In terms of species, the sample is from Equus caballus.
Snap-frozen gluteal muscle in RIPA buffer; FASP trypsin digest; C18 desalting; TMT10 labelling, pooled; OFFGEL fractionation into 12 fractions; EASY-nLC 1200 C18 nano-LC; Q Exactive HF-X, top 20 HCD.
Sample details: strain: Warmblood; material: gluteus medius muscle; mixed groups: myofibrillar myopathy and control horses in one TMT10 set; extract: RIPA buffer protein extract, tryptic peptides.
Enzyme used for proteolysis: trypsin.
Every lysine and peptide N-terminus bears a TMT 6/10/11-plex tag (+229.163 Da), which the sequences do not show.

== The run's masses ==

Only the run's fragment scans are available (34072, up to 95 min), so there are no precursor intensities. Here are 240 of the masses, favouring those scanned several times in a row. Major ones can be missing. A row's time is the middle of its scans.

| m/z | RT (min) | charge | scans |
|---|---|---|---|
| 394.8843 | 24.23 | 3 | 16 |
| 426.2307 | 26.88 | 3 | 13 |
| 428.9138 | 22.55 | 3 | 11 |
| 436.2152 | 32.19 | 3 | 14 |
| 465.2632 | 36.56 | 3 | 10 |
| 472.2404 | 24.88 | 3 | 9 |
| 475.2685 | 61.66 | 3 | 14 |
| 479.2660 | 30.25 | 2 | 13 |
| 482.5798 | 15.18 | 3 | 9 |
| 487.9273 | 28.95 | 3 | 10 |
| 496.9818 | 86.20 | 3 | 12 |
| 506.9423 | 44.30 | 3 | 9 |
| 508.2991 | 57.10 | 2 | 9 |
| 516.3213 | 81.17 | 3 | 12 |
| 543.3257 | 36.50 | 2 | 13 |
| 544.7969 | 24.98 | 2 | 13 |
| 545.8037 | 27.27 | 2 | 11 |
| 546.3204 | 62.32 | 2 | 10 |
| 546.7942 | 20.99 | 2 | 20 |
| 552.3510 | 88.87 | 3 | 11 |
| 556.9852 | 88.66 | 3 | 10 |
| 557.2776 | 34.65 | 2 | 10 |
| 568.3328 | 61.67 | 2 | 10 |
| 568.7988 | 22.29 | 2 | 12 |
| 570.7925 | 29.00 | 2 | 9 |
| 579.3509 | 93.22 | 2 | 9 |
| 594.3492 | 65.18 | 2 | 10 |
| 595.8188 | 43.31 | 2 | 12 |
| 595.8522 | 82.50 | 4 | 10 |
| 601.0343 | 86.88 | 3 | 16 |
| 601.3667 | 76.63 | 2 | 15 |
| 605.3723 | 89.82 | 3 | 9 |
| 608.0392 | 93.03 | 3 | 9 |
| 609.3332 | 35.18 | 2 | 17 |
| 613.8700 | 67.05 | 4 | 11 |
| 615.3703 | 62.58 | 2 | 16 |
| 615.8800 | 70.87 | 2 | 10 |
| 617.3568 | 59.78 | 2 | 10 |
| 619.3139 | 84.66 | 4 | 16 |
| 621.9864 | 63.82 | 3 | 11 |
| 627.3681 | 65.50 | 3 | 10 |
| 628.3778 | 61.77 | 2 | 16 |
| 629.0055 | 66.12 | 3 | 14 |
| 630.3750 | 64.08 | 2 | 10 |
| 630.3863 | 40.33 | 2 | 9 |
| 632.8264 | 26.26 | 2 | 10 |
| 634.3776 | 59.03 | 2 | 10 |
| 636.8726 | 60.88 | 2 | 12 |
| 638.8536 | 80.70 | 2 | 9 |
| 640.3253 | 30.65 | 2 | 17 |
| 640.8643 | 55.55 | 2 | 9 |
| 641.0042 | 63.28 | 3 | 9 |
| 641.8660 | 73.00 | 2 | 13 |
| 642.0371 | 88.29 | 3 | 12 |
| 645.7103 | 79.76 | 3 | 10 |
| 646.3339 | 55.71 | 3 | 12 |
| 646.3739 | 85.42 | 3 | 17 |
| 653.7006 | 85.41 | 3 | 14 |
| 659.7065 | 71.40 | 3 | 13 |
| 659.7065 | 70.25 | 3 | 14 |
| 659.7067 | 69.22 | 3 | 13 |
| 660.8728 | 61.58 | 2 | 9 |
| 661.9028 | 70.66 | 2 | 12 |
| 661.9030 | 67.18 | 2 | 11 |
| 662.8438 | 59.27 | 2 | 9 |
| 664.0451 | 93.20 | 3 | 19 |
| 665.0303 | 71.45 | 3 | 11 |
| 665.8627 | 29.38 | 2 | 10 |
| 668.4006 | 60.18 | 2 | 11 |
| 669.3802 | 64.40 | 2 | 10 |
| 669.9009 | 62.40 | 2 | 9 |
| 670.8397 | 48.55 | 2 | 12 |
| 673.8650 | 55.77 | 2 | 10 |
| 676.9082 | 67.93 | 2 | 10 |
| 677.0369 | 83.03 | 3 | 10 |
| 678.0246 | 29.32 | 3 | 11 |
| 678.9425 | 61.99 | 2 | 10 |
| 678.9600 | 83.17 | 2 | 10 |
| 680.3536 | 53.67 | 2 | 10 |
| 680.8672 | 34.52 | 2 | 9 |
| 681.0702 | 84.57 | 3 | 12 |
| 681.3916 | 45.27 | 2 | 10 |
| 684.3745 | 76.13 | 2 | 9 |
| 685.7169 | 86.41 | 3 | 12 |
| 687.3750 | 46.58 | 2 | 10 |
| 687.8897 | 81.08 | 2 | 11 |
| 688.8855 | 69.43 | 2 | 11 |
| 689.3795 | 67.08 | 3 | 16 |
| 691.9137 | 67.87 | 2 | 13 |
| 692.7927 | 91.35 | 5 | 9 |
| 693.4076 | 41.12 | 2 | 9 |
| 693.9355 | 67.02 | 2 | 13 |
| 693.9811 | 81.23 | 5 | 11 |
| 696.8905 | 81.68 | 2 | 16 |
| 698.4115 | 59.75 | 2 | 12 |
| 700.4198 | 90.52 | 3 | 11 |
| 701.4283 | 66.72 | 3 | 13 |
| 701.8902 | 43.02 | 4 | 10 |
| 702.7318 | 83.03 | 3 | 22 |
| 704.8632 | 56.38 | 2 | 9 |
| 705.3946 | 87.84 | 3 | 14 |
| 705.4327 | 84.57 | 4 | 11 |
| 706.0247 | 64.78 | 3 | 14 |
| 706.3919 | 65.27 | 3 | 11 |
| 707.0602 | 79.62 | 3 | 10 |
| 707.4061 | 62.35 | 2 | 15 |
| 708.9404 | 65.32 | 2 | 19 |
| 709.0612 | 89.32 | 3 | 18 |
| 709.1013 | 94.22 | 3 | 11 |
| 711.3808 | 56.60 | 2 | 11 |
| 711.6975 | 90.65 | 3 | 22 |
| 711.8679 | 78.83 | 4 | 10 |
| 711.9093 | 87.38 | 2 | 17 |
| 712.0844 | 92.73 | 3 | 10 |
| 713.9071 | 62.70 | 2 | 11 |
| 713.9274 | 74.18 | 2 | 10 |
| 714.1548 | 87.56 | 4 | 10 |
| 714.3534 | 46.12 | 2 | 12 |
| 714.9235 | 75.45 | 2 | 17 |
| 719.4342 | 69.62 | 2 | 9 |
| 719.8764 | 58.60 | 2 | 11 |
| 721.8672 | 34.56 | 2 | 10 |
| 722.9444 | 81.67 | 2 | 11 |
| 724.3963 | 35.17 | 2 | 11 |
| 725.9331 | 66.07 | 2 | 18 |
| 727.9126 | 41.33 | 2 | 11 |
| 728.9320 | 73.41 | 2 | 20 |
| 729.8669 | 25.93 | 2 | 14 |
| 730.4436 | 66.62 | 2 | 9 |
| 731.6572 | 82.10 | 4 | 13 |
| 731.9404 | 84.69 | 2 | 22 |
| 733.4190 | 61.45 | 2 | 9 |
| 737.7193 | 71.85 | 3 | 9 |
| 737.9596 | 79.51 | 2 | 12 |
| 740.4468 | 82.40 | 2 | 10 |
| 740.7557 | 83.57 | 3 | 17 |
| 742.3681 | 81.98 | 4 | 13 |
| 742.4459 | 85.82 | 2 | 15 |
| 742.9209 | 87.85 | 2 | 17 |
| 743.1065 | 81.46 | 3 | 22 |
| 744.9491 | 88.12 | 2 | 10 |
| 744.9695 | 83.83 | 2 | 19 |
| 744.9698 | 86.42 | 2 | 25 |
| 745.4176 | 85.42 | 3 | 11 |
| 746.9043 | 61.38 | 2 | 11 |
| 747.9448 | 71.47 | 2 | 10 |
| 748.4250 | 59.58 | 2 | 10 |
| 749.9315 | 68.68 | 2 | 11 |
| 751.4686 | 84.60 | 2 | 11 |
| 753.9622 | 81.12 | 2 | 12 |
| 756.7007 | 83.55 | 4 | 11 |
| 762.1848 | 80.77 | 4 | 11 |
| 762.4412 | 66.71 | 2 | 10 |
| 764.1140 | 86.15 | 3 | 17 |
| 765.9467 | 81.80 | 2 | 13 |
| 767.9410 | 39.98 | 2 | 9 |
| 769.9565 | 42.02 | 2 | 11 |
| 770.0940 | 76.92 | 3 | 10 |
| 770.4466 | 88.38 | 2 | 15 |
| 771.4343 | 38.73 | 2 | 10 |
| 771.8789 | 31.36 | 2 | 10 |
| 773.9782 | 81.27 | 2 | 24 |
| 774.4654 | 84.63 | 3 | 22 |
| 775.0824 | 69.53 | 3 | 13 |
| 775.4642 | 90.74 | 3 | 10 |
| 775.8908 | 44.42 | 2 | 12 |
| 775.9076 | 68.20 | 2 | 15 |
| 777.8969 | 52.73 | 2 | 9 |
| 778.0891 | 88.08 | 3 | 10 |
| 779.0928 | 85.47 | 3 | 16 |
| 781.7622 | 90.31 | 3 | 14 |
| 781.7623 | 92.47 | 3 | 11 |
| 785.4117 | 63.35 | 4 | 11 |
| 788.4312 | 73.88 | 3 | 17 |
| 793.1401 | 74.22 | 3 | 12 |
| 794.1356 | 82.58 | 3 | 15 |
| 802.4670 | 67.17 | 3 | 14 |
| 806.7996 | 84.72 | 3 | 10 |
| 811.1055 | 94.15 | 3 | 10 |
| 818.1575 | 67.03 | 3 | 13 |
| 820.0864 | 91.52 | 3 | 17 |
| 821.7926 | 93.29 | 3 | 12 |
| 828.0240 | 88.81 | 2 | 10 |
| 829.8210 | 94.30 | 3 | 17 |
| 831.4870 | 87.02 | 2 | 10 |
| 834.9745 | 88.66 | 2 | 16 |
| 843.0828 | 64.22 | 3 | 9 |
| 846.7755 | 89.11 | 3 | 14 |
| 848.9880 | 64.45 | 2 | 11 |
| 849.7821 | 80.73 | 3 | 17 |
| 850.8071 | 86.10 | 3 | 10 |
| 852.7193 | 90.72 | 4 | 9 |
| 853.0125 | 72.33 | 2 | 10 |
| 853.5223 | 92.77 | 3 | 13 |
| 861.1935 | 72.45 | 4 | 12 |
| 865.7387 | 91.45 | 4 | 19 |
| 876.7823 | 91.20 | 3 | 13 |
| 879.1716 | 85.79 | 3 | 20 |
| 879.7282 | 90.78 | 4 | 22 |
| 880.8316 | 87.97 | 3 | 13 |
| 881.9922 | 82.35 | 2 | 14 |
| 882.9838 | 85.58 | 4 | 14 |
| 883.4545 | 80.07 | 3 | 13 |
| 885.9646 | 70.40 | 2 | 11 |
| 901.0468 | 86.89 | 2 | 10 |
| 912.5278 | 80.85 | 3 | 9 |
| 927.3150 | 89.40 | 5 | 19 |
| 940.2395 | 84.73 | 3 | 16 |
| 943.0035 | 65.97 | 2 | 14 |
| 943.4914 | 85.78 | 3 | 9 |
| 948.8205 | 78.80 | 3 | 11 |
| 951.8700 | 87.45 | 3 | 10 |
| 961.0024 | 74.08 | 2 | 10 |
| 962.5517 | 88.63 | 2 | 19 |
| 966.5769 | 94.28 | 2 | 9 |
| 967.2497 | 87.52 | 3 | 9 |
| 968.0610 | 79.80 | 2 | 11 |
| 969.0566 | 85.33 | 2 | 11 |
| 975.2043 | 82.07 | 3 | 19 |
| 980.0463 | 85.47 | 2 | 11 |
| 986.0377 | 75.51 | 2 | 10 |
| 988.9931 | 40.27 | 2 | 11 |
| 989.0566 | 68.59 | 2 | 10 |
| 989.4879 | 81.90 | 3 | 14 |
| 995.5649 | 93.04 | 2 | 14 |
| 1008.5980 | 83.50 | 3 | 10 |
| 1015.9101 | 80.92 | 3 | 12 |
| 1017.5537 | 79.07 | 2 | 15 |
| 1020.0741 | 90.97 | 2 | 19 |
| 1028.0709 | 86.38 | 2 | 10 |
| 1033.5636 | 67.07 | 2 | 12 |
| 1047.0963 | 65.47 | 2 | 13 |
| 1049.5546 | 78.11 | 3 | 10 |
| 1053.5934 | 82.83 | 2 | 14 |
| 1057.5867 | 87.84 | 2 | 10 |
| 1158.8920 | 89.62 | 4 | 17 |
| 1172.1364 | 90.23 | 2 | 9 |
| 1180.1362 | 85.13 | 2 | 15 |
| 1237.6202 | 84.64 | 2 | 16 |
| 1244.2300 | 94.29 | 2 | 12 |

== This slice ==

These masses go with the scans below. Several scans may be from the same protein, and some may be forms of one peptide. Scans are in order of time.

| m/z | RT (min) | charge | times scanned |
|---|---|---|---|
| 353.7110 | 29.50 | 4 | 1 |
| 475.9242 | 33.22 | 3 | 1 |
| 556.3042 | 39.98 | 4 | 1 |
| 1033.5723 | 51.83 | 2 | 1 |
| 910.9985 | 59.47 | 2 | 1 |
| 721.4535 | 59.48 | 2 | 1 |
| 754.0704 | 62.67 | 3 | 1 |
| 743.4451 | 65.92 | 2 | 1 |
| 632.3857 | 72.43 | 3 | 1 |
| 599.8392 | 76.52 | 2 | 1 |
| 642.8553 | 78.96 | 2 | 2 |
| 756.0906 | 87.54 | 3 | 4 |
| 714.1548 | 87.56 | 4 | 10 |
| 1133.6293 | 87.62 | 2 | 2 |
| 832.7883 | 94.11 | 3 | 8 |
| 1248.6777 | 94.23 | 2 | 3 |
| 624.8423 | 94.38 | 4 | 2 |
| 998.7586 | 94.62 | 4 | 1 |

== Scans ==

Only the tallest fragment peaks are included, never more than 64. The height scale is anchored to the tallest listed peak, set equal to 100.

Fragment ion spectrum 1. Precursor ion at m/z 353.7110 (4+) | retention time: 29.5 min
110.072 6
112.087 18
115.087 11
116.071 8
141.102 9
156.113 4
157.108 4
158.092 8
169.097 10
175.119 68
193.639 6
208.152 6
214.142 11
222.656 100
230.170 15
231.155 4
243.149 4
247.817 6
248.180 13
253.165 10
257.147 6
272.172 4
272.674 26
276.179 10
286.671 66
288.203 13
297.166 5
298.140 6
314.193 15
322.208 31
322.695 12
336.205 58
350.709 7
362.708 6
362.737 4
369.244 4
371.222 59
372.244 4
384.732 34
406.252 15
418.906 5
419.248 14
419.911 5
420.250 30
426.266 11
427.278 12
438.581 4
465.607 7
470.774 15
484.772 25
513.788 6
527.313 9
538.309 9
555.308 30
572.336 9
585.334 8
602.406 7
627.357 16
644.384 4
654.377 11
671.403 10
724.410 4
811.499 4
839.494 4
Candidates:
1. RGEVPAELRR (confidence 99%)
Matched peaks: {"immonium R-17": 112.087, "int(PA-28)": 141.102, "y1-18": 157.108, "y1-17": 158.092, "int(PA)": 169.097, "y1": 175.119, "b1^2": 193.639, "y3-17^2": 214.142, "y3^2": 222.656, "intact tag": 230.170, "y6^3": 247.817, "b3^2": 286.671, "int(PAE)": 298.140, "y2-17": 314.193, "y5^2": 322.695, "b4^2": 336.205, "y6-17^2": 362.708, "y6^2": 371.222, "b5^2": 384.732, "b6^2": 420.250, "b2-17": 426.266, "y3-17": 427.278, "b7^2": 484.772, "y9^2": 513.788, "b3-17": 555.308, "b3": 572.336, "y5-17": 627.357, "y5": 644.384, "b4-17": 654.377, "b4": 671.403, "y6-17": 724.410, "a6": 811.499, "b6": 839.494}

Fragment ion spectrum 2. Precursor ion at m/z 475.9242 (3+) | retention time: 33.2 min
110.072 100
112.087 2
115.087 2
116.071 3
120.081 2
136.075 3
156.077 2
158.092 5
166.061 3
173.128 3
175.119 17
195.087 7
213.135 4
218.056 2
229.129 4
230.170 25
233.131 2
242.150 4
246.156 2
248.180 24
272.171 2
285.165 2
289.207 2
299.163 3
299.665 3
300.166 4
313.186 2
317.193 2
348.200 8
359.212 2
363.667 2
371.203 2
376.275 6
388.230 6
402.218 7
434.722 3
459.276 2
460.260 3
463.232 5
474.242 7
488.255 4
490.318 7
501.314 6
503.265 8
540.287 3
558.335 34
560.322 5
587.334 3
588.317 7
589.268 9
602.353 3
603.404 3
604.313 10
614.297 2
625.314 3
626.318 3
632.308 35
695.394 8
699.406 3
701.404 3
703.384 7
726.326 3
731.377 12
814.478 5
Candidates:
1. GDTEVHGLAAAR (confidence 99%)
Matched peaks: {"immonium H": 110.072, "immonium R-17": 112.087, "y1-17": 158.092, "y1": 175.119, "int(HG)": 195.087, "y2-17": 229.129, "intact tag": 230.170, "int(GLA)": 242.150, "y2": 246.156, "y3-17": 300.166, "int(GLAA)": 313.186, "y3": 317.193, "y7^2": 348.200, "y4-17": 371.203, "y4": 388.230, "b2": 402.218, "b6^2": 434.722, "b7^2": 463.232, "y5": 501.314, "b3": 503.265, "y6": 558.335, "a4": 604.313, "b4-18": 614.297, "b4": 632.308, "y7": 695.394, "a5": 703.384, "b5": 731.377}

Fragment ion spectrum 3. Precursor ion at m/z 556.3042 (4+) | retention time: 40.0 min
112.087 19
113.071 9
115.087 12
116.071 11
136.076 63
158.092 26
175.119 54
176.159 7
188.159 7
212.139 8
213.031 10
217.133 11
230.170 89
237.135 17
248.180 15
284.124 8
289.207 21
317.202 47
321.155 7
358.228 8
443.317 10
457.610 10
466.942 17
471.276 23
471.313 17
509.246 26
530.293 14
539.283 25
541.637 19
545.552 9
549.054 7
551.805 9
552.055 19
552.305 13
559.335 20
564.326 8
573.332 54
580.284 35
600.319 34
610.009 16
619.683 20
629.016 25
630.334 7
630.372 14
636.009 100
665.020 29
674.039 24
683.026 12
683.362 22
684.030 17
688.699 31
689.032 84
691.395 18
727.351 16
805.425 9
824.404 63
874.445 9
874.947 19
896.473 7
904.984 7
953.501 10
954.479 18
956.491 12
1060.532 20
Candidates:
1. SPGETSKPRPFAGGGYR (confidence 99%)
Matched peaks: {"immonium R-17": 112.087, "immonium Y": 136.076, "y1-17": 158.092, "y1": 175.119, "intact tag": 230.170, "int(PGE)": 284.124, "a1": 289.207, "b1": 317.202, "y2-17": 321.155, "b9^3": 466.942, "b3": 471.276, "y5": 509.246, "y10^2": 539.283, "y13^3": 541.637, "p-18^4": 551.805, "p-17^4": 552.055, "p-17^4 M+1": 552.305, "b7-18^2": 564.326, "b7^2": 573.332, "y6": 580.284, "b4": 600.319, "b14^3": 610.009, "b15^3": 629.016, "y16^3": 636.009, "b9-17^2": 691.395, "y7": 727.351, "y8": 824.404, "y15-17^2": 896.473, "y15^2": 904.984, "y16^2": 953.501, "y10-17": 1060.532}

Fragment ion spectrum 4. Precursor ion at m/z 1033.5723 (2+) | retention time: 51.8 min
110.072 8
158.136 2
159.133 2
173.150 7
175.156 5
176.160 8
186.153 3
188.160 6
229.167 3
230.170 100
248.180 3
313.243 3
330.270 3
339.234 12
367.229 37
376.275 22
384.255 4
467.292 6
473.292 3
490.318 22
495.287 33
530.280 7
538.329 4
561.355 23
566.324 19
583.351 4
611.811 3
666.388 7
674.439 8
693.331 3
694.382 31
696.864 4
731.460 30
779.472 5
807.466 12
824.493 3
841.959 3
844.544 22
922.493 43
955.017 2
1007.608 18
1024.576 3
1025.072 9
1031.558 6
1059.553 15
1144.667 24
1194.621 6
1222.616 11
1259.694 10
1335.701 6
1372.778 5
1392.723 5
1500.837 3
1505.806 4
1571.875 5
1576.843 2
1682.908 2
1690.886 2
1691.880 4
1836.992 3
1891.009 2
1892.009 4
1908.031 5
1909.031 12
Candidates:
1. HQAQIDHYLGLANK (confidence 99%)
Matched peaks: {"immonium H": 110.072, "intact tag": 230.170, "a1": 339.234, "b1": 367.229, "y1": 376.275, "a2": 467.292, "y2-17": 473.292, "y2": 490.318, "b2": 495.287, "b7^2": 530.280, "a3": 538.329, "y3": 561.355, "b3": 566.324, "b8^2": 611.811, "a4": 666.388, "y4": 674.439, "b4": 694.382, "b10^2": 696.864, "y5": 731.460, "a5": 779.472, "b5": 807.466, "y13-17^2": 841.959, "y6": 844.544, "b6": 922.493, "y7": 1007.608, "p-18^2": 1024.576, "p-17^2": 1025.072, "a7": 1031.558, "b7": 1059.553, "y8": 1144.667, "a8": 1194.621, "b8": 1222.616, "y9": 1259.694, "b9": 1335.701, "y10": 1372.778, "b10": 1392.723, "y11": 1500.837, "b11": 1505.806, "y12": 1571.875, "b12": 1576.843, "y13-17": 1682.908, "b13": 1690.886, "b13 M+1": 1691.880}

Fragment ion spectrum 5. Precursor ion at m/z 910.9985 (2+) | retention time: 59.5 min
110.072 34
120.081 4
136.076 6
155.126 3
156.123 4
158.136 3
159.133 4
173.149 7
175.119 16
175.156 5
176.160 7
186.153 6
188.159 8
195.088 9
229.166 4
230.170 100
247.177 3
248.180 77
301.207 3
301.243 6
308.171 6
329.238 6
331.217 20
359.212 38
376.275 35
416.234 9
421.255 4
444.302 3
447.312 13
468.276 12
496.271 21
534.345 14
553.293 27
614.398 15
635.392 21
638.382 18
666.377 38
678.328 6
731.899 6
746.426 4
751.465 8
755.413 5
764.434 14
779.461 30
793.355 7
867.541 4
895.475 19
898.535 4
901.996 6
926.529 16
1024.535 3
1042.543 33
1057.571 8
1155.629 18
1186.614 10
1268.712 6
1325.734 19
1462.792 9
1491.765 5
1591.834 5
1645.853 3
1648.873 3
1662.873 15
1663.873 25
Candidates:
1. EHGLIFMETSAK (confidence 99%)
Matched peaks: {"immonium H": 110.072, "immonium F": 120.081, "int(HG)": 195.088, "intact tag": 230.170, "int(HGL)": 308.171, "a1": 331.217, "b1": 359.212, "y1": 376.275, "int(HGLI)": 421.255, "y2": 447.312, "a2": 468.276, "b2": 496.271, "y3": 534.345, "b3": 553.293, "y4": 635.392, "a4": 638.382, "b4": 666.377, "y11^2": 731.899, "y5-18": 746.426, "a5": 751.465, "y5": 764.434, "b5": 779.461, "y6": 895.475, "a6": 898.535, "p-18^2": 901.996, "b6": 926.529, "y7-18": 1024.535, "y7": 1042.543, "b7": 1057.571, "y8": 1155.629, "b8": 1186.614, "y9": 1268.712, "y10": 1325.734, "y11": 1462.792}

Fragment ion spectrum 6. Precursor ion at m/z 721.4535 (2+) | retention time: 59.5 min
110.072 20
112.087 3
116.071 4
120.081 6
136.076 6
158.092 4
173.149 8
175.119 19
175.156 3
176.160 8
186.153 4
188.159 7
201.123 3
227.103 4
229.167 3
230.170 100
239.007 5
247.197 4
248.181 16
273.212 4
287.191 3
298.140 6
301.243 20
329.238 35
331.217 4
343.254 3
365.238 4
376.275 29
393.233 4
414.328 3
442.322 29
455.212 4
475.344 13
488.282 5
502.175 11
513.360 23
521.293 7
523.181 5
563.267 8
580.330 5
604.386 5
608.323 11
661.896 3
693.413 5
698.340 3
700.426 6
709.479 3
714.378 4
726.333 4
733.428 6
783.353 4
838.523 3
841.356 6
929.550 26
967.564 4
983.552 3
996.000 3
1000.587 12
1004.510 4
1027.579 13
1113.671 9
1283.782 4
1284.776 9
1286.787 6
Candidates:
1. VIAPVEEVK (confidence 99%)
Matched peaks: {"intact tag": 230.170, "a1": 301.243, "b1": 329.238, "y1": 376.275, "a2": 414.328, "b2": 442.322, "int(PVEE)": 455.212, "y2": 475.344, "b3": 513.360, "y3": 604.386, "b5": 709.479, "y4": 733.428, "b6": 838.523, "y6": 929.550, "b7": 967.564, "y7-17": 983.552, "y7": 1000.587, "y8": 1113.671}

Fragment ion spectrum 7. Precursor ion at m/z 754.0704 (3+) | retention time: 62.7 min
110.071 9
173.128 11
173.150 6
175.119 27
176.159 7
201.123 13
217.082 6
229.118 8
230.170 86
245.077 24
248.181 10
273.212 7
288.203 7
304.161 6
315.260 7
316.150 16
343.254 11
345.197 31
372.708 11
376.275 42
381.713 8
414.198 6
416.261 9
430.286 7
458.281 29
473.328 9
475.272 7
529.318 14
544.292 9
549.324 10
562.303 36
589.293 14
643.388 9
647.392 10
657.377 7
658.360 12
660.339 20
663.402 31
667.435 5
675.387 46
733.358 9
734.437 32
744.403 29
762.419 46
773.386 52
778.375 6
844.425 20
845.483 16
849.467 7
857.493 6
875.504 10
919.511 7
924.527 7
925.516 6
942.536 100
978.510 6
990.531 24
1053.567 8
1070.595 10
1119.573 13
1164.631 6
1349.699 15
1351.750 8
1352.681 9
Candidates:
1. ASSSISIDEAQPTTNIQIR (confidence 99%)
Matched peaks: {"int(SI-28)": 173.128, "y1": 175.119, "int(SI)": 201.123, "int(DE-28)": 217.082, "int(ID)": 229.118, "intact tag": 230.170, "int(DE)": 245.077, "a1": 273.212, "y2": 288.203, "int(SID)": 316.150, "int(PTTN)": 414.198, "y3": 416.261, "b3": 475.272, "b4-18": 544.292, "b4": 562.303, "y5": 643.388, "a5": 647.392, "b5-18": 657.377, "b5": 675.387, "b6-18": 744.403, "b6": 762.419, "y7": 845.483, "b7-18": 857.493, "b7": 875.504, "y8-18": 924.527, "y8-17": 925.516, "y8": 942.536, "b8": 990.531, "y9-17": 1053.567, "y9": 1070.595, "b9": 1119.573}

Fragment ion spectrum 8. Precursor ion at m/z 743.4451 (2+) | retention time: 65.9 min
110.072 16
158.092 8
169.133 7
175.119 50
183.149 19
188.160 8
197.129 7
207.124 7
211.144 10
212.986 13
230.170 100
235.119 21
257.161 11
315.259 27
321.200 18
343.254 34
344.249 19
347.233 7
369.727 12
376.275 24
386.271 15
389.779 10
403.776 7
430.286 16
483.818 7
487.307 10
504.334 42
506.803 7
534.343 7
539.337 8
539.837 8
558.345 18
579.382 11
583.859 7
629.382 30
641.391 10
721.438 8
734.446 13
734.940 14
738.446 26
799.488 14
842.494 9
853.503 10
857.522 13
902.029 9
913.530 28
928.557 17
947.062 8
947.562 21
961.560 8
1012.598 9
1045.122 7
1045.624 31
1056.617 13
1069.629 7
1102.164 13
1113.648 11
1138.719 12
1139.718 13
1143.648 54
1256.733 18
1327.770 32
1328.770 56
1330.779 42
Candidates:
1. LSQALGNVTVVR (confidence 99%)
Matched peaks: {"y1-17": 158.092, "y1": 175.119, "intact tag": 230.170, "y2-17": 257.161, "a1": 315.259, "b1": 343.254, "b2": 430.286, "b3": 558.345, "b4": 629.382, "p-18^2": 734.446, "p-17^2": 734.940, "b6": 799.488, "y8": 857.522, "b7": 913.530, "y9": 928.557, "b8": 1012.598, "y10": 1056.617, "b9": 1113.648, "y11": 1143.648}

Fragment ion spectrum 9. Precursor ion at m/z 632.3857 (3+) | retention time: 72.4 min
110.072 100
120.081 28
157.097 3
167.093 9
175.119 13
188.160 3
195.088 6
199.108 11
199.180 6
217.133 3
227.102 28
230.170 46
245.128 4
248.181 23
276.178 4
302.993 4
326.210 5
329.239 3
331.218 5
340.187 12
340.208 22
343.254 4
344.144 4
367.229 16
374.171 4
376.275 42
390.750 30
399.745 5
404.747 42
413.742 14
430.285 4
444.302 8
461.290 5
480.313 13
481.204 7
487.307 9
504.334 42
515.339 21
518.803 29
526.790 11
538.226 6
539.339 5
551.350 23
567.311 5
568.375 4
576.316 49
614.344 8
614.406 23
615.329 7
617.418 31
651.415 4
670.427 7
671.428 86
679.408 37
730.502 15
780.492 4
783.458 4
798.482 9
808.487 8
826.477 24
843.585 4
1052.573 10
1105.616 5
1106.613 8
Candidates:
1. HLAQFPEIIIQK (confidence 99%)
Matched peaks: {"immonium H": 110.072, "immonium F": 120.081, "int(PE-28)": 199.108, "int(FP-28)": 217.133, "int(PE)": 227.102, "intact tag": 230.170, "int(FP)": 245.128, "b3^2": 276.178, "int(PEI)": 340.187, "b4^2": 340.208, "b1": 367.229, "int(FPE)": 374.171, "y1": 376.275, "b5^2": 413.742, "b2": 480.313, "y2-17": 487.307, "y2": 504.334, "b7^2": 526.790, "b3": 551.350, "y3": 617.418, "a4": 651.415, "b4": 679.408, "y4": 730.502, "a5": 798.482, "b5": 826.477, "y5": 843.585, "b7": 1052.573}

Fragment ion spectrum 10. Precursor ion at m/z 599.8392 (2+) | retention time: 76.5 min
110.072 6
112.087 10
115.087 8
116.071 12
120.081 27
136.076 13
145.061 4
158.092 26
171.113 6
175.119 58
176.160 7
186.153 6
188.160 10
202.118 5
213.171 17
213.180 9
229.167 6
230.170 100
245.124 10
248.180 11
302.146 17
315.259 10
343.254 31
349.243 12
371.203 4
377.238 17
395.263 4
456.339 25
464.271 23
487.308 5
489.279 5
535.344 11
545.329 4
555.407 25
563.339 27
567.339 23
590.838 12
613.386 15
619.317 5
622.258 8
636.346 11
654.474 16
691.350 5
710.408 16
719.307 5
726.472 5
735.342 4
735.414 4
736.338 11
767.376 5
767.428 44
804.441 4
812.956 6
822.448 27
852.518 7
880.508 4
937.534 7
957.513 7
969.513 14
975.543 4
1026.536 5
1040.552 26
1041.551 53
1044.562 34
Candidates:
1. FSVFGLGSR (confidence 99%)
Matched peaks: {"immonium R-17": 112.087, "immonium F": 120.081, "y1-17": 158.092, "y1": 175.119, "intact tag": 230.170, "y2-17": 245.124, "y3-17": 302.146, "a1": 349.243, "b1": 377.238, "b2": 464.271, "y5": 489.279, "a3": 535.344, "b3-18": 545.329, "b3": 563.339, "p-18^2": 590.838, "y6-17": 619.317, "y6": 636.346, "b4": 710.408, "y7": 735.414, "b5": 767.428, "y8-18": 804.441, "y8": 822.448, "a6": 852.518, "b6": 880.508, "b7": 937.534}

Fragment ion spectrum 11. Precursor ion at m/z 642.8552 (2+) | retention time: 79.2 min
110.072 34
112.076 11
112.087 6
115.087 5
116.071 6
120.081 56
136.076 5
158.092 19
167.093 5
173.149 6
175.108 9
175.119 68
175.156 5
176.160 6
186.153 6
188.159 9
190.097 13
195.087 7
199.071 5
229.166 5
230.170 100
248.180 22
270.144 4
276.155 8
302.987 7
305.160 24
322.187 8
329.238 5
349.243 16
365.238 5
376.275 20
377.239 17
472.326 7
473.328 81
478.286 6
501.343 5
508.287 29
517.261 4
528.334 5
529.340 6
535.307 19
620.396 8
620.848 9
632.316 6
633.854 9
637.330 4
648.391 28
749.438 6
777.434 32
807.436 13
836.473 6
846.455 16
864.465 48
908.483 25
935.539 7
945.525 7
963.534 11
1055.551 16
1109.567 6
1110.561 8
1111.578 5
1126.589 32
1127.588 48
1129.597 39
Candidates:
1. FTGLESVFR (confidence 99%)
Matched peaks: {"immonium R-17": 112.087, "immonium F": 120.081, "y1-17": 158.092, "y1": 175.119, "intact tag": 230.170, "y2-17": 305.160, "y2": 322.187, "a1": 349.243, "b1": 377.239, "b2": 478.286, "y4": 508.287, "b3": 535.307, "a4": 620.396, "p-18^2": 633.854, "y5": 637.330, "b4": 648.391, "a5": 749.438, "b5": 777.434, "y7": 807.436, "a6": 836.473, "b6-18": 846.455, "b6": 864.465, "y8": 908.483, "a7": 935.539, "b7-18": 945.525, "b7": 963.534}

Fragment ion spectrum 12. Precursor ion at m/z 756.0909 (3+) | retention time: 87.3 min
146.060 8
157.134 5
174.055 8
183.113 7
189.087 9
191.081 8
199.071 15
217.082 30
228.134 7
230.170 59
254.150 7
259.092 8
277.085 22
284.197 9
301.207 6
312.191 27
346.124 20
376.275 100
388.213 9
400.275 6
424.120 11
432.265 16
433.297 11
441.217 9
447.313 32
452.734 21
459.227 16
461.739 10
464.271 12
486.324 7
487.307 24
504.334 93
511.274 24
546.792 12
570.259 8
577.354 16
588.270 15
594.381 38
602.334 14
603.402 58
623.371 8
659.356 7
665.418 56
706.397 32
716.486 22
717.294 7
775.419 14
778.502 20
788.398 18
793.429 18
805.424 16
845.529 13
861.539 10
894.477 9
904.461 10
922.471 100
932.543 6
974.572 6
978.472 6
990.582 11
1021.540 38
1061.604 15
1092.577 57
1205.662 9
Candidates:
1. AYLESEVAISEELVQK (confidence 99%)
Matched peaks: {"int(ES-28)": 189.087, "int(ES-18)": 199.071, "int(ES)": 217.082, "int(VQ)": 228.134, "intact tag": 230.170, "int(EE)": 259.092, "int(VAI)": 284.197, "b1": 301.207, "int(ESE)": 346.124, "y1": 376.275, "b2": 464.271, "y2-18": 486.324, "y2-17": 487.307, "y2": 504.334, "b3": 577.354, "y3": 603.402, "y9^2": 623.371, "b4": 706.397, "y4": 716.486, "b5-18": 775.419, "b5": 793.429, "y5": 845.529, "a6": 894.477, "b6-18": 904.461, "b6": 922.471, "y6": 974.572, "b7": 1021.540, "y7": 1061.604, "b8": 1092.577, "b9": 1205.662}

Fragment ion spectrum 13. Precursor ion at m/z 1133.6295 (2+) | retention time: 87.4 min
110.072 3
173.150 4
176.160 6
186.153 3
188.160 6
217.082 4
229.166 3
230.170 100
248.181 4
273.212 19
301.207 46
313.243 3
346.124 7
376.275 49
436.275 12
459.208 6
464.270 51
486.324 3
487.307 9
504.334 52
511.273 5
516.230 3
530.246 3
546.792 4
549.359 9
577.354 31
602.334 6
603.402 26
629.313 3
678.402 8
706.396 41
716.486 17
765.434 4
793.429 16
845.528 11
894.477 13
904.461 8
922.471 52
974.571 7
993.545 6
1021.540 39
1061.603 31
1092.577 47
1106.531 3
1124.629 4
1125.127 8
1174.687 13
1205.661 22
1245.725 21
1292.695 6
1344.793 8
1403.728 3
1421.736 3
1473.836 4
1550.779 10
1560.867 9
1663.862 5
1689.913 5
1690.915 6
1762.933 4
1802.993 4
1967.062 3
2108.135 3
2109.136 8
The same neutral mass as scan 12, at another charge and at about the same time. Recurring here: that scan's b9, y1, y2, y3, y4, y5, y6 and y7.
Candidates:
1. AYLESEVAISEELVQK (confidence 99%)
Matched peaks: {"int(ES)": 217.082, "intact tag": 230.170, "a1": 273.212, "b1": 301.207, "int(ESE)": 346.124, "y1": 376.275, "a2": 436.275, "int(LESE)": 459.208, "b2": 464.270, "y2-18": 486.324, "y2-17": 487.307, "y2": 504.334, "a3": 549.359, "b3": 577.354, "y3": 603.402, "a4": 678.402, "b4": 706.396, "y4": 716.486, "a5": 765.434, "b5": 793.429, "y5": 845.528, "a6": 894.477, "b6-18": 904.461, "b6": 922.471, "y6": 974.571, "a7": 993.545, "b7": 1021.540, "y7": 1061.603, "b8": 1092.577, "p-18^2": 1124.629, "p-17^2": 1125.127, "y8": 1174.687, "b9": 1205.661, "y9": 1245.725, "b10": 1292.695, "y10": 1344.793, "b11-18": 1403.728, "b11": 1421.736, "y11": 1473.836, "b12": 1550.779, "y12": 1560.867, "b13": 1663.862, "y13": 1689.913, "y13 M+1": 1690.915, "b14": 1762.933, "y14": 1802.993}

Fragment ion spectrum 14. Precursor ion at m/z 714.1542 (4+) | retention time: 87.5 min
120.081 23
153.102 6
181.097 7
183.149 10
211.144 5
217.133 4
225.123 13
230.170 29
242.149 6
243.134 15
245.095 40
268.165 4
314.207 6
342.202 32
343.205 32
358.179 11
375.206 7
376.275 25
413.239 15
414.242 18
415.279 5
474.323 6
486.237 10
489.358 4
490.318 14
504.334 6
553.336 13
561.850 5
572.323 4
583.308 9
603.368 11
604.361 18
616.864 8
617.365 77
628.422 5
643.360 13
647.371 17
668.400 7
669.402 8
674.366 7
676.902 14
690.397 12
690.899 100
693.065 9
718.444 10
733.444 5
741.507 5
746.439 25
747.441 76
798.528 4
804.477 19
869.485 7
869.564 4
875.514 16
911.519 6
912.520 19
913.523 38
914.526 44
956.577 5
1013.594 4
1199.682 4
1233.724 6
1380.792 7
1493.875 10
Candidates:
1. KIEFEQFLPM(ox)LQAISNNK (confidence 99%)
Matched peaks: {"immonium F": 120.081, "int(LP-28)": 183.149, "int(LP)": 211.144, "int(IE-18)": 225.123, "intact tag": 230.170, "int(LQ)": 242.149, "int(IE)": 243.134, "int(PM(ox))": 245.095, "int(LPM(ox))": 358.179, "y1": 376.275, "b3^2": 415.279, "int(PM(ox)LQ)": 486.237, "y2": 490.318, "b5^2": 553.336, "y3": 604.361, "b6^2": 617.365, "y4-17": 674.366, "b7^2": 690.899, "b8^2": 747.441, "y5": 804.477, "b10^2": 869.485, "y6": 875.514, "b6": 1233.724, "b7": 1380.792, "b8": 1493.875}
Likely interfering peptide: VTVVLGASQDIIPQLK [z=3] - y2 489.358, b4 628.422, b5 741.507, b6 798.528, b7 869.564, b10 1199.682

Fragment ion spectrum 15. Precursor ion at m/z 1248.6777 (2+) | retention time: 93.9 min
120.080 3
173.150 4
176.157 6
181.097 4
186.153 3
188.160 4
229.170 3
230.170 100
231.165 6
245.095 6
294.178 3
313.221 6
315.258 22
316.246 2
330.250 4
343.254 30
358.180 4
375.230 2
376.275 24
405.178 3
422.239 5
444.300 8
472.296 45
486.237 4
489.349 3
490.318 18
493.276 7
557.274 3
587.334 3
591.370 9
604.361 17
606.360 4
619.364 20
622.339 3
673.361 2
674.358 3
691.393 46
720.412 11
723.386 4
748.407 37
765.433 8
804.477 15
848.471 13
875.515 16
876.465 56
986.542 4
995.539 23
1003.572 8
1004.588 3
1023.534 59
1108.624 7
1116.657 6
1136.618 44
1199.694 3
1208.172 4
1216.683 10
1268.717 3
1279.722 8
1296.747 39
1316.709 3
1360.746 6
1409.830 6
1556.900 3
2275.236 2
Relative to scan 14, the neutral mass is about 357.25 Da lighter. Recurring here: that scan's y1, y2, y3, y5 and y6. Moved by the same mass: that scan's b6 to 876.465 (b5 here), b7 to 1023.534 (b6 here), b8 to 1136.618 (b7 here).
Candidates:
1. IEFEQFLPM(ox)LQAISNNK (confidence 99%)
Matched peaks: {"immonium F": 120.080, "intact tag": 230.170, "int(PM(ox))": 245.095, "a1": 315.258, "b1": 343.254, "int(LPM(ox))": 358.180, "y1": 376.275, "int(FEQ)": 405.178, "a2": 444.300, "b2": 472.296, "int(PM(ox)LQ)": 486.237, "y2": 490.318, "int(PM(ox)LQA)": 557.274, "y3-17": 587.334, "a3": 591.370, "y3": 604.361, "b3": 619.364, "y4": 691.393, "a4": 720.412, "b4": 748.407, "y5": 804.477, "a5": 848.471, "y6": 875.515, "b5": 876.465, "y7-17": 986.542, "a6": 995.539, "y7": 1003.572, "b6": 1023.534, "a7": 1108.624, "y8": 1116.657, "b7": 1136.618, "y9-64": 1199.694, "p-64^2": 1216.683, "y10-64": 1296.747, "b9-64": 1316.709, "y10": 1360.746, "y11-64": 1409.830, "y12-64": 1556.900}

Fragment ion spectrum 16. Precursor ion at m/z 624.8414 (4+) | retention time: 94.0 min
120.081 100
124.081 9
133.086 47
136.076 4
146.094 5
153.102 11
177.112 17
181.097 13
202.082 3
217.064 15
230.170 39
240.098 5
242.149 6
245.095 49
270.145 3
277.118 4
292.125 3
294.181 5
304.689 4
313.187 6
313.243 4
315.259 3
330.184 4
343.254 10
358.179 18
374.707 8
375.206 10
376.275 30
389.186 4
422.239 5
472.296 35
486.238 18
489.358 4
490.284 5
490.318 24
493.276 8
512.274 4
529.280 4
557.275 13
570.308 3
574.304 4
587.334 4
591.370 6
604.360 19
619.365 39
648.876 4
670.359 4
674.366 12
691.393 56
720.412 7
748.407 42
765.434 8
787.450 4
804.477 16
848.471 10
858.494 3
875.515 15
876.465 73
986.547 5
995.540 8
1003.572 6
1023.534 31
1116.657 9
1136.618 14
The same neutral mass as scan 15, at another charge and at about the same time. Shared peaks include scan 15's y1, y2, y3, y4, y5, y6, y7 and y8.
Candidates:
1. IEFEQFLPM(ox)LQAISNNK (confidence 99%)
Matched peaks: {"immonium F": 120.081, "int(SN)": 202.082, "intact tag": 230.170, "int(LQ)": 242.149, "int(PM(ox))": 245.095, "int(EF)": 277.118, "int(LQA)": 313.187, "a1": 315.259, "b1": 343.254, "int(LPM(ox))": 358.179, "y1": 376.275, "int(M(ox)LQ)": 389.186, "b2": 472.296, "int(PM(ox)LQ)": 486.238, "y2": 490.318, "int(PM(ox)LQA)": 557.275, "y3-17": 587.334, "a3": 591.370, "y3": 604.360, "b3": 619.365, "int(PM(ox)LQAI)": 670.359, "y4-17": 674.366, "y4": 691.393, "a4": 720.412, "b4": 748.407, "y5-17": 787.450, "y5": 804.477, "a5": 848.471, "y6-17": 858.494, "y6": 875.515, "b5": 876.465, "y7-17": 986.547, "a6": 995.540, "y7": 1003.572, "b6": 1023.534, "y8": 1116.657, "b7": 1136.618}

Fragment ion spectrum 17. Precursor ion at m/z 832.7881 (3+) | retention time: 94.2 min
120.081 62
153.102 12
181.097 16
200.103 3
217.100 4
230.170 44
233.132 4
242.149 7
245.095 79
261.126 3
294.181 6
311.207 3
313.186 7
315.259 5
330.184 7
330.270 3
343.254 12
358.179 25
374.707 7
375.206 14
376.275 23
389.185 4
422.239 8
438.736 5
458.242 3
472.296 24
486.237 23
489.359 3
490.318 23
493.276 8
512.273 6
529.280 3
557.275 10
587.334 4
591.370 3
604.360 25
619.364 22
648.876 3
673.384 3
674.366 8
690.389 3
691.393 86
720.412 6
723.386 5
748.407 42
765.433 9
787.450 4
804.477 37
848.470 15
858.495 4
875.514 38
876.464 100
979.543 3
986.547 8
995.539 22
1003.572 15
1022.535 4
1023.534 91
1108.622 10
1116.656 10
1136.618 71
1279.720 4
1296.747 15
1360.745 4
The same neutral mass as scan 15, in a different charge state and at about the same time. Shared peaks include scan 15's y2, y3, y4, y5, y6, y7, y8 and y10.
Candidates:
1. IEFEQFLPM(ox)LQAISNNK (confidence 99%)
Matched peaks: {"immonium F": 120.081, "int(QA)": 200.103, "int(PM(ox)-28)": 217.100, "intact tag": 230.170, "int(M(ox)L-28)": 233.132, "int(LQ)": 242.149, "int(PM(ox))": 245.095, "int(M(ox)L)": 261.126, "int(LQA)": 313.186, "a1": 315.259, "b1": 343.254, "int(LPM(ox))": 358.179, "y1": 376.275, "int(M(ox)LQ)": 389.185, "b2": 472.296, "int(PM(ox)LQ)": 486.237, "y2": 490.318, "int(PM(ox)LQA)": 557.275, "y3-17": 587.334, "a3": 591.370, "y3": 604.360, "b3": 619.364, "y4-18": 673.384, "y4-17": 674.366, "y4": 691.393, "a4": 720.412, "b4": 748.407, "y5-17": 787.450, "y5": 804.477, "a5": 848.470, "y6-17": 858.495, "y6": 875.514, "b5": 876.464, "y7-17": 986.547, "a6": 995.539, "y7": 1003.572, "b6": 1023.534, "a7": 1108.622, "y8": 1116.656, "b7": 1136.618, "y10-64": 1296.747, "y10": 1360.745}

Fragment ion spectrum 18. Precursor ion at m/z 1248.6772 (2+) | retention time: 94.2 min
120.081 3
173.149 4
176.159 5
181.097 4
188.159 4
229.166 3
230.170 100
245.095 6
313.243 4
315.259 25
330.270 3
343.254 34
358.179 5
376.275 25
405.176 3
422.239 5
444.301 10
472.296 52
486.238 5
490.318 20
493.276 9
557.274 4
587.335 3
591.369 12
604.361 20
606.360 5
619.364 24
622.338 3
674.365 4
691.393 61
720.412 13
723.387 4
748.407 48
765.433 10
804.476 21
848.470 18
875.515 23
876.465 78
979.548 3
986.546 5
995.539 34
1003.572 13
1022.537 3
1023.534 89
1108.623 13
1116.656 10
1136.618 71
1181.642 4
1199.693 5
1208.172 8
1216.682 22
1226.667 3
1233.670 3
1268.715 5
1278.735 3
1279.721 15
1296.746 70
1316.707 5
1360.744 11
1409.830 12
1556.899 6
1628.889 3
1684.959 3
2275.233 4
The same precursor as scan 15 and at about the same time. Recurring here: that scan's y2, y3, y4, y5, y6, y7, y8 and y10.
Candidates:
1. IEFEQFLPM(ox)LQAISNNK (confidence 99%)
Matched peaks: {"immonium F": 120.081, "intact tag": 230.170, "int(PM(ox))": 245.095, "a1": 315.259, "b1": 343.254, "int(LPM(ox))": 358.179, "y1": 376.275, "int(FEQ)": 405.176, "a2": 444.301, "b2": 472.296, "int(PM(ox)LQ)": 486.238, "y2": 490.318, "int(PM(ox)LQA)": 557.274, "y3-17": 587.335, "a3": 591.369, "y3": 604.361, "b3": 619.364, "y4-17": 674.365, "y4": 691.393, "a4": 720.412, "b4": 748.407, "y5": 804.476, "a5": 848.470, "y6": 875.515, "b5": 876.465, "y7-17": 986.546, "a6": 995.539, "y7": 1003.572, "b6": 1023.534, "a7": 1108.623, "y8": 1116.656, "b7": 1136.618, "y9-64": 1199.693, "p-64^2": 1216.682, "b8": 1233.670, "y10-64": 1296.746, "b9-64": 1316.707, "y10": 1360.744, "y11-64": 1409.830, "y12-64": 1556.899, "b12-64": 1628.889, "y13-64": 1684.959}

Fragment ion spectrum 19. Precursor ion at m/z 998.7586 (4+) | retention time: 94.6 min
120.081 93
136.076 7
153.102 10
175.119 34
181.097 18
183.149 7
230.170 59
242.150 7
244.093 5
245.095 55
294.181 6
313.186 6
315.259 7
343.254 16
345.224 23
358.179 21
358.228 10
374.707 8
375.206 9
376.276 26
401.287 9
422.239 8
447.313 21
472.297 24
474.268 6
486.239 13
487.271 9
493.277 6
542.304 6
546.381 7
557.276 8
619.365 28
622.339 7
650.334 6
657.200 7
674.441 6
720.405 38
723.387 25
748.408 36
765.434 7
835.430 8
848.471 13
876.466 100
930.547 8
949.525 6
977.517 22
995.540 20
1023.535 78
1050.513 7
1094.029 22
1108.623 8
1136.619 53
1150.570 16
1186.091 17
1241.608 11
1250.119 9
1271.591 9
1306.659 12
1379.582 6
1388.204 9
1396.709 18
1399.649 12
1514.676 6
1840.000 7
Against scan 17, this peptide measures about 1495.66 Da heavier. Recurring here: scan 17's b1, b2, b3, b4, b5, b6 and b7.
Candidates:
1. IEFEQFLPM(ox)LQAISNNKDQGSYEDFVEGLR (confidence 99%)
Matched peaks: {"immonium F": 120.081, "immonium Y": 136.076, "y1": 175.119, "intact tag": 230.170, "int(LQ)": 242.150, "int(DQ)": 244.093, "int(PM(ox))": 245.095, "int(LQA)": 313.186, "a1": 315.259, "b1": 343.254, "y3": 345.224, "int(LPM(ox))": 358.179, "b2": 472.297, "y4": 474.268, "int(PM(ox)LQ)": 486.239, "int(PM(ox)LQA)": 557.276, "b3": 619.365, "y6": 720.405, "b4": 748.408, "y7": 835.430, "a5": 848.471, "b5": 876.466, "a6": 995.540, "b6": 1023.535, "y16^2": 1050.513, "y17^2": 1094.029, "a7": 1108.623, "b7": 1136.619, "y18^2": 1150.570, "y19^2": 1186.091, "y20-17^2": 1241.608, "y20^2": 1250.119, "y11": 1271.591, "y21^2": 1306.659, "y12": 1399.649, "y13": 1514.676}

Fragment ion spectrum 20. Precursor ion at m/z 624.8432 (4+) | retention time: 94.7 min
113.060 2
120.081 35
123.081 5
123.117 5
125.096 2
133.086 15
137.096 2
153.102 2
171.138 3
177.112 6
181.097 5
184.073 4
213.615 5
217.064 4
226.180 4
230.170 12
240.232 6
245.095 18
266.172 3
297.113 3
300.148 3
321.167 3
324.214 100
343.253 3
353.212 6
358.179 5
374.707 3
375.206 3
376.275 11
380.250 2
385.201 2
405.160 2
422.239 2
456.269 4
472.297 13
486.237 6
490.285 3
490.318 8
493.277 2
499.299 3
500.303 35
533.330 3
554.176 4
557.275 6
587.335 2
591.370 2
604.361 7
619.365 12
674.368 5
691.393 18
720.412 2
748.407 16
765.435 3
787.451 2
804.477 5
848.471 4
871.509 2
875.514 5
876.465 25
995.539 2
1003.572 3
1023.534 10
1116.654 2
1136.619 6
The same neutral mass as scan 17, in a different charge state. Shared peaks include scan 17's y1, y2, y3, y4, y5, y6, y7 and y8.
Candidates:
1. IEFEQFLPM(ox)LQAISNNK (confidence 99%)
Matched peaks: {"immonium F": 120.081, "intact tag": 230.170, "b1": 343.253, "int(LPM(ox))": 358.179, "y1": 376.275, "b2": 472.297, "int(PM(ox)LQ)": 486.237, "y2": 490.318, "int(PM(ox)LQA)": 557.275, "y3-17": 587.335, "a3": 591.370, "y3": 604.361, "b3": 619.365, "y4-17": 674.368, "y4": 691.393, "a4": 720.412, "b4": 748.407, "y5-17": 787.451, "y5": 804.477, "a5": 848.471, "y6": 875.514, "b5": 876.465, "a6": 995.539, "y7": 1003.572, "b6": 1023.534, "y8": 1116.654, "b7": 1136.619}

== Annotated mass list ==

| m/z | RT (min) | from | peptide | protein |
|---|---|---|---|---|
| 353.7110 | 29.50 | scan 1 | RGEVPAELRR | NSFL1C |
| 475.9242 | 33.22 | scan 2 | GDTEVHGLAAAR | NOS1 |
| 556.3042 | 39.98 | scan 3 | SPGETSKPRPFAGGGYR | NSFL1C |
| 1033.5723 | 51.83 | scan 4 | HQAQIDHYLGLANK | RTN4 |
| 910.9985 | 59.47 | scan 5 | EHGLIFMETSAK | RAB2A |
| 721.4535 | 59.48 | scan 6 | VIAPVEEVK | Platelet endothelial cell adhesion molecule (B1MV75) |
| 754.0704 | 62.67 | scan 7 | ASSSISIDEAQPTTNIQIR | NSFL1C |
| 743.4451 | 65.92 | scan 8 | LSQALGNVTVVR | NAXD |
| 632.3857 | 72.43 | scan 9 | HLAQFPEIIIQK | Platelet endothelial cell adhesion molecule (B1MV75) |
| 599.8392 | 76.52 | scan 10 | FSVFGLGSR | NOS1 |
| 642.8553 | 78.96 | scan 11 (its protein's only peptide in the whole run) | FTGLESVFR | PTGR3 (rests on one peptide) |
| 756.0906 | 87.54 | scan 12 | AYLESEVAISEELVQK | RTN4 |
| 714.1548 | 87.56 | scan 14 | KIEFEQFLPM(ox)LQAISNNK | MYL1 |
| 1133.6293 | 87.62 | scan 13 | AYLESEVAISEELVQK | RTN4 |
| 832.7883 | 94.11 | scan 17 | IEFEQFLPM(ox)LQAISNNK | MYL1 |
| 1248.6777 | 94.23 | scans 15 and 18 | IEFEQFLPM(ox)LQAISNNK | MYL1 |
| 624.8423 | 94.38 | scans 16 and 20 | IEFEQFLPM(ox)LQAISNNK | MYL1 |
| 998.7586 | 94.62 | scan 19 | IEFEQFLPM(ox)LQAISNNKDQGSYEDFVEGLR | MYL1 |

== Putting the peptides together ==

- Scans 1, 3 and 7: 3 peptides of NSFL1 cofactor (NSFL1C, A0A9L0RE04). These scans cover residues 119-135, 194-203 and 262-280 of its 349 residues.
- Scans 2 and 10: 2 peptides of Nitric oxide synthase 1 (NOS1, A0A3Q2HV61). These scans cover residues 862-873 and 918-926 of its 1468 residues.
- Scans 4, 12 and 13: 2 peptides of Reticulon (RTN4, F6VFB4). These scans cover residues 1079-1094 and 1162-1175 of its 1196 residues.
- Scans 6 and 9: 2 peptides of Platelet endothelial cell adhesion molecule (B1MV75). These scans cover residues 262-273 and 495-503 of its 738 residues.
- Scans 14, 15, 16, 17, 18, 19 and 20: 3 peptides of Myosin light chain 1/3, skeletal muscle isoform (MYL1, F7AX54). These scans cover residues 107-137 of its 194 residues.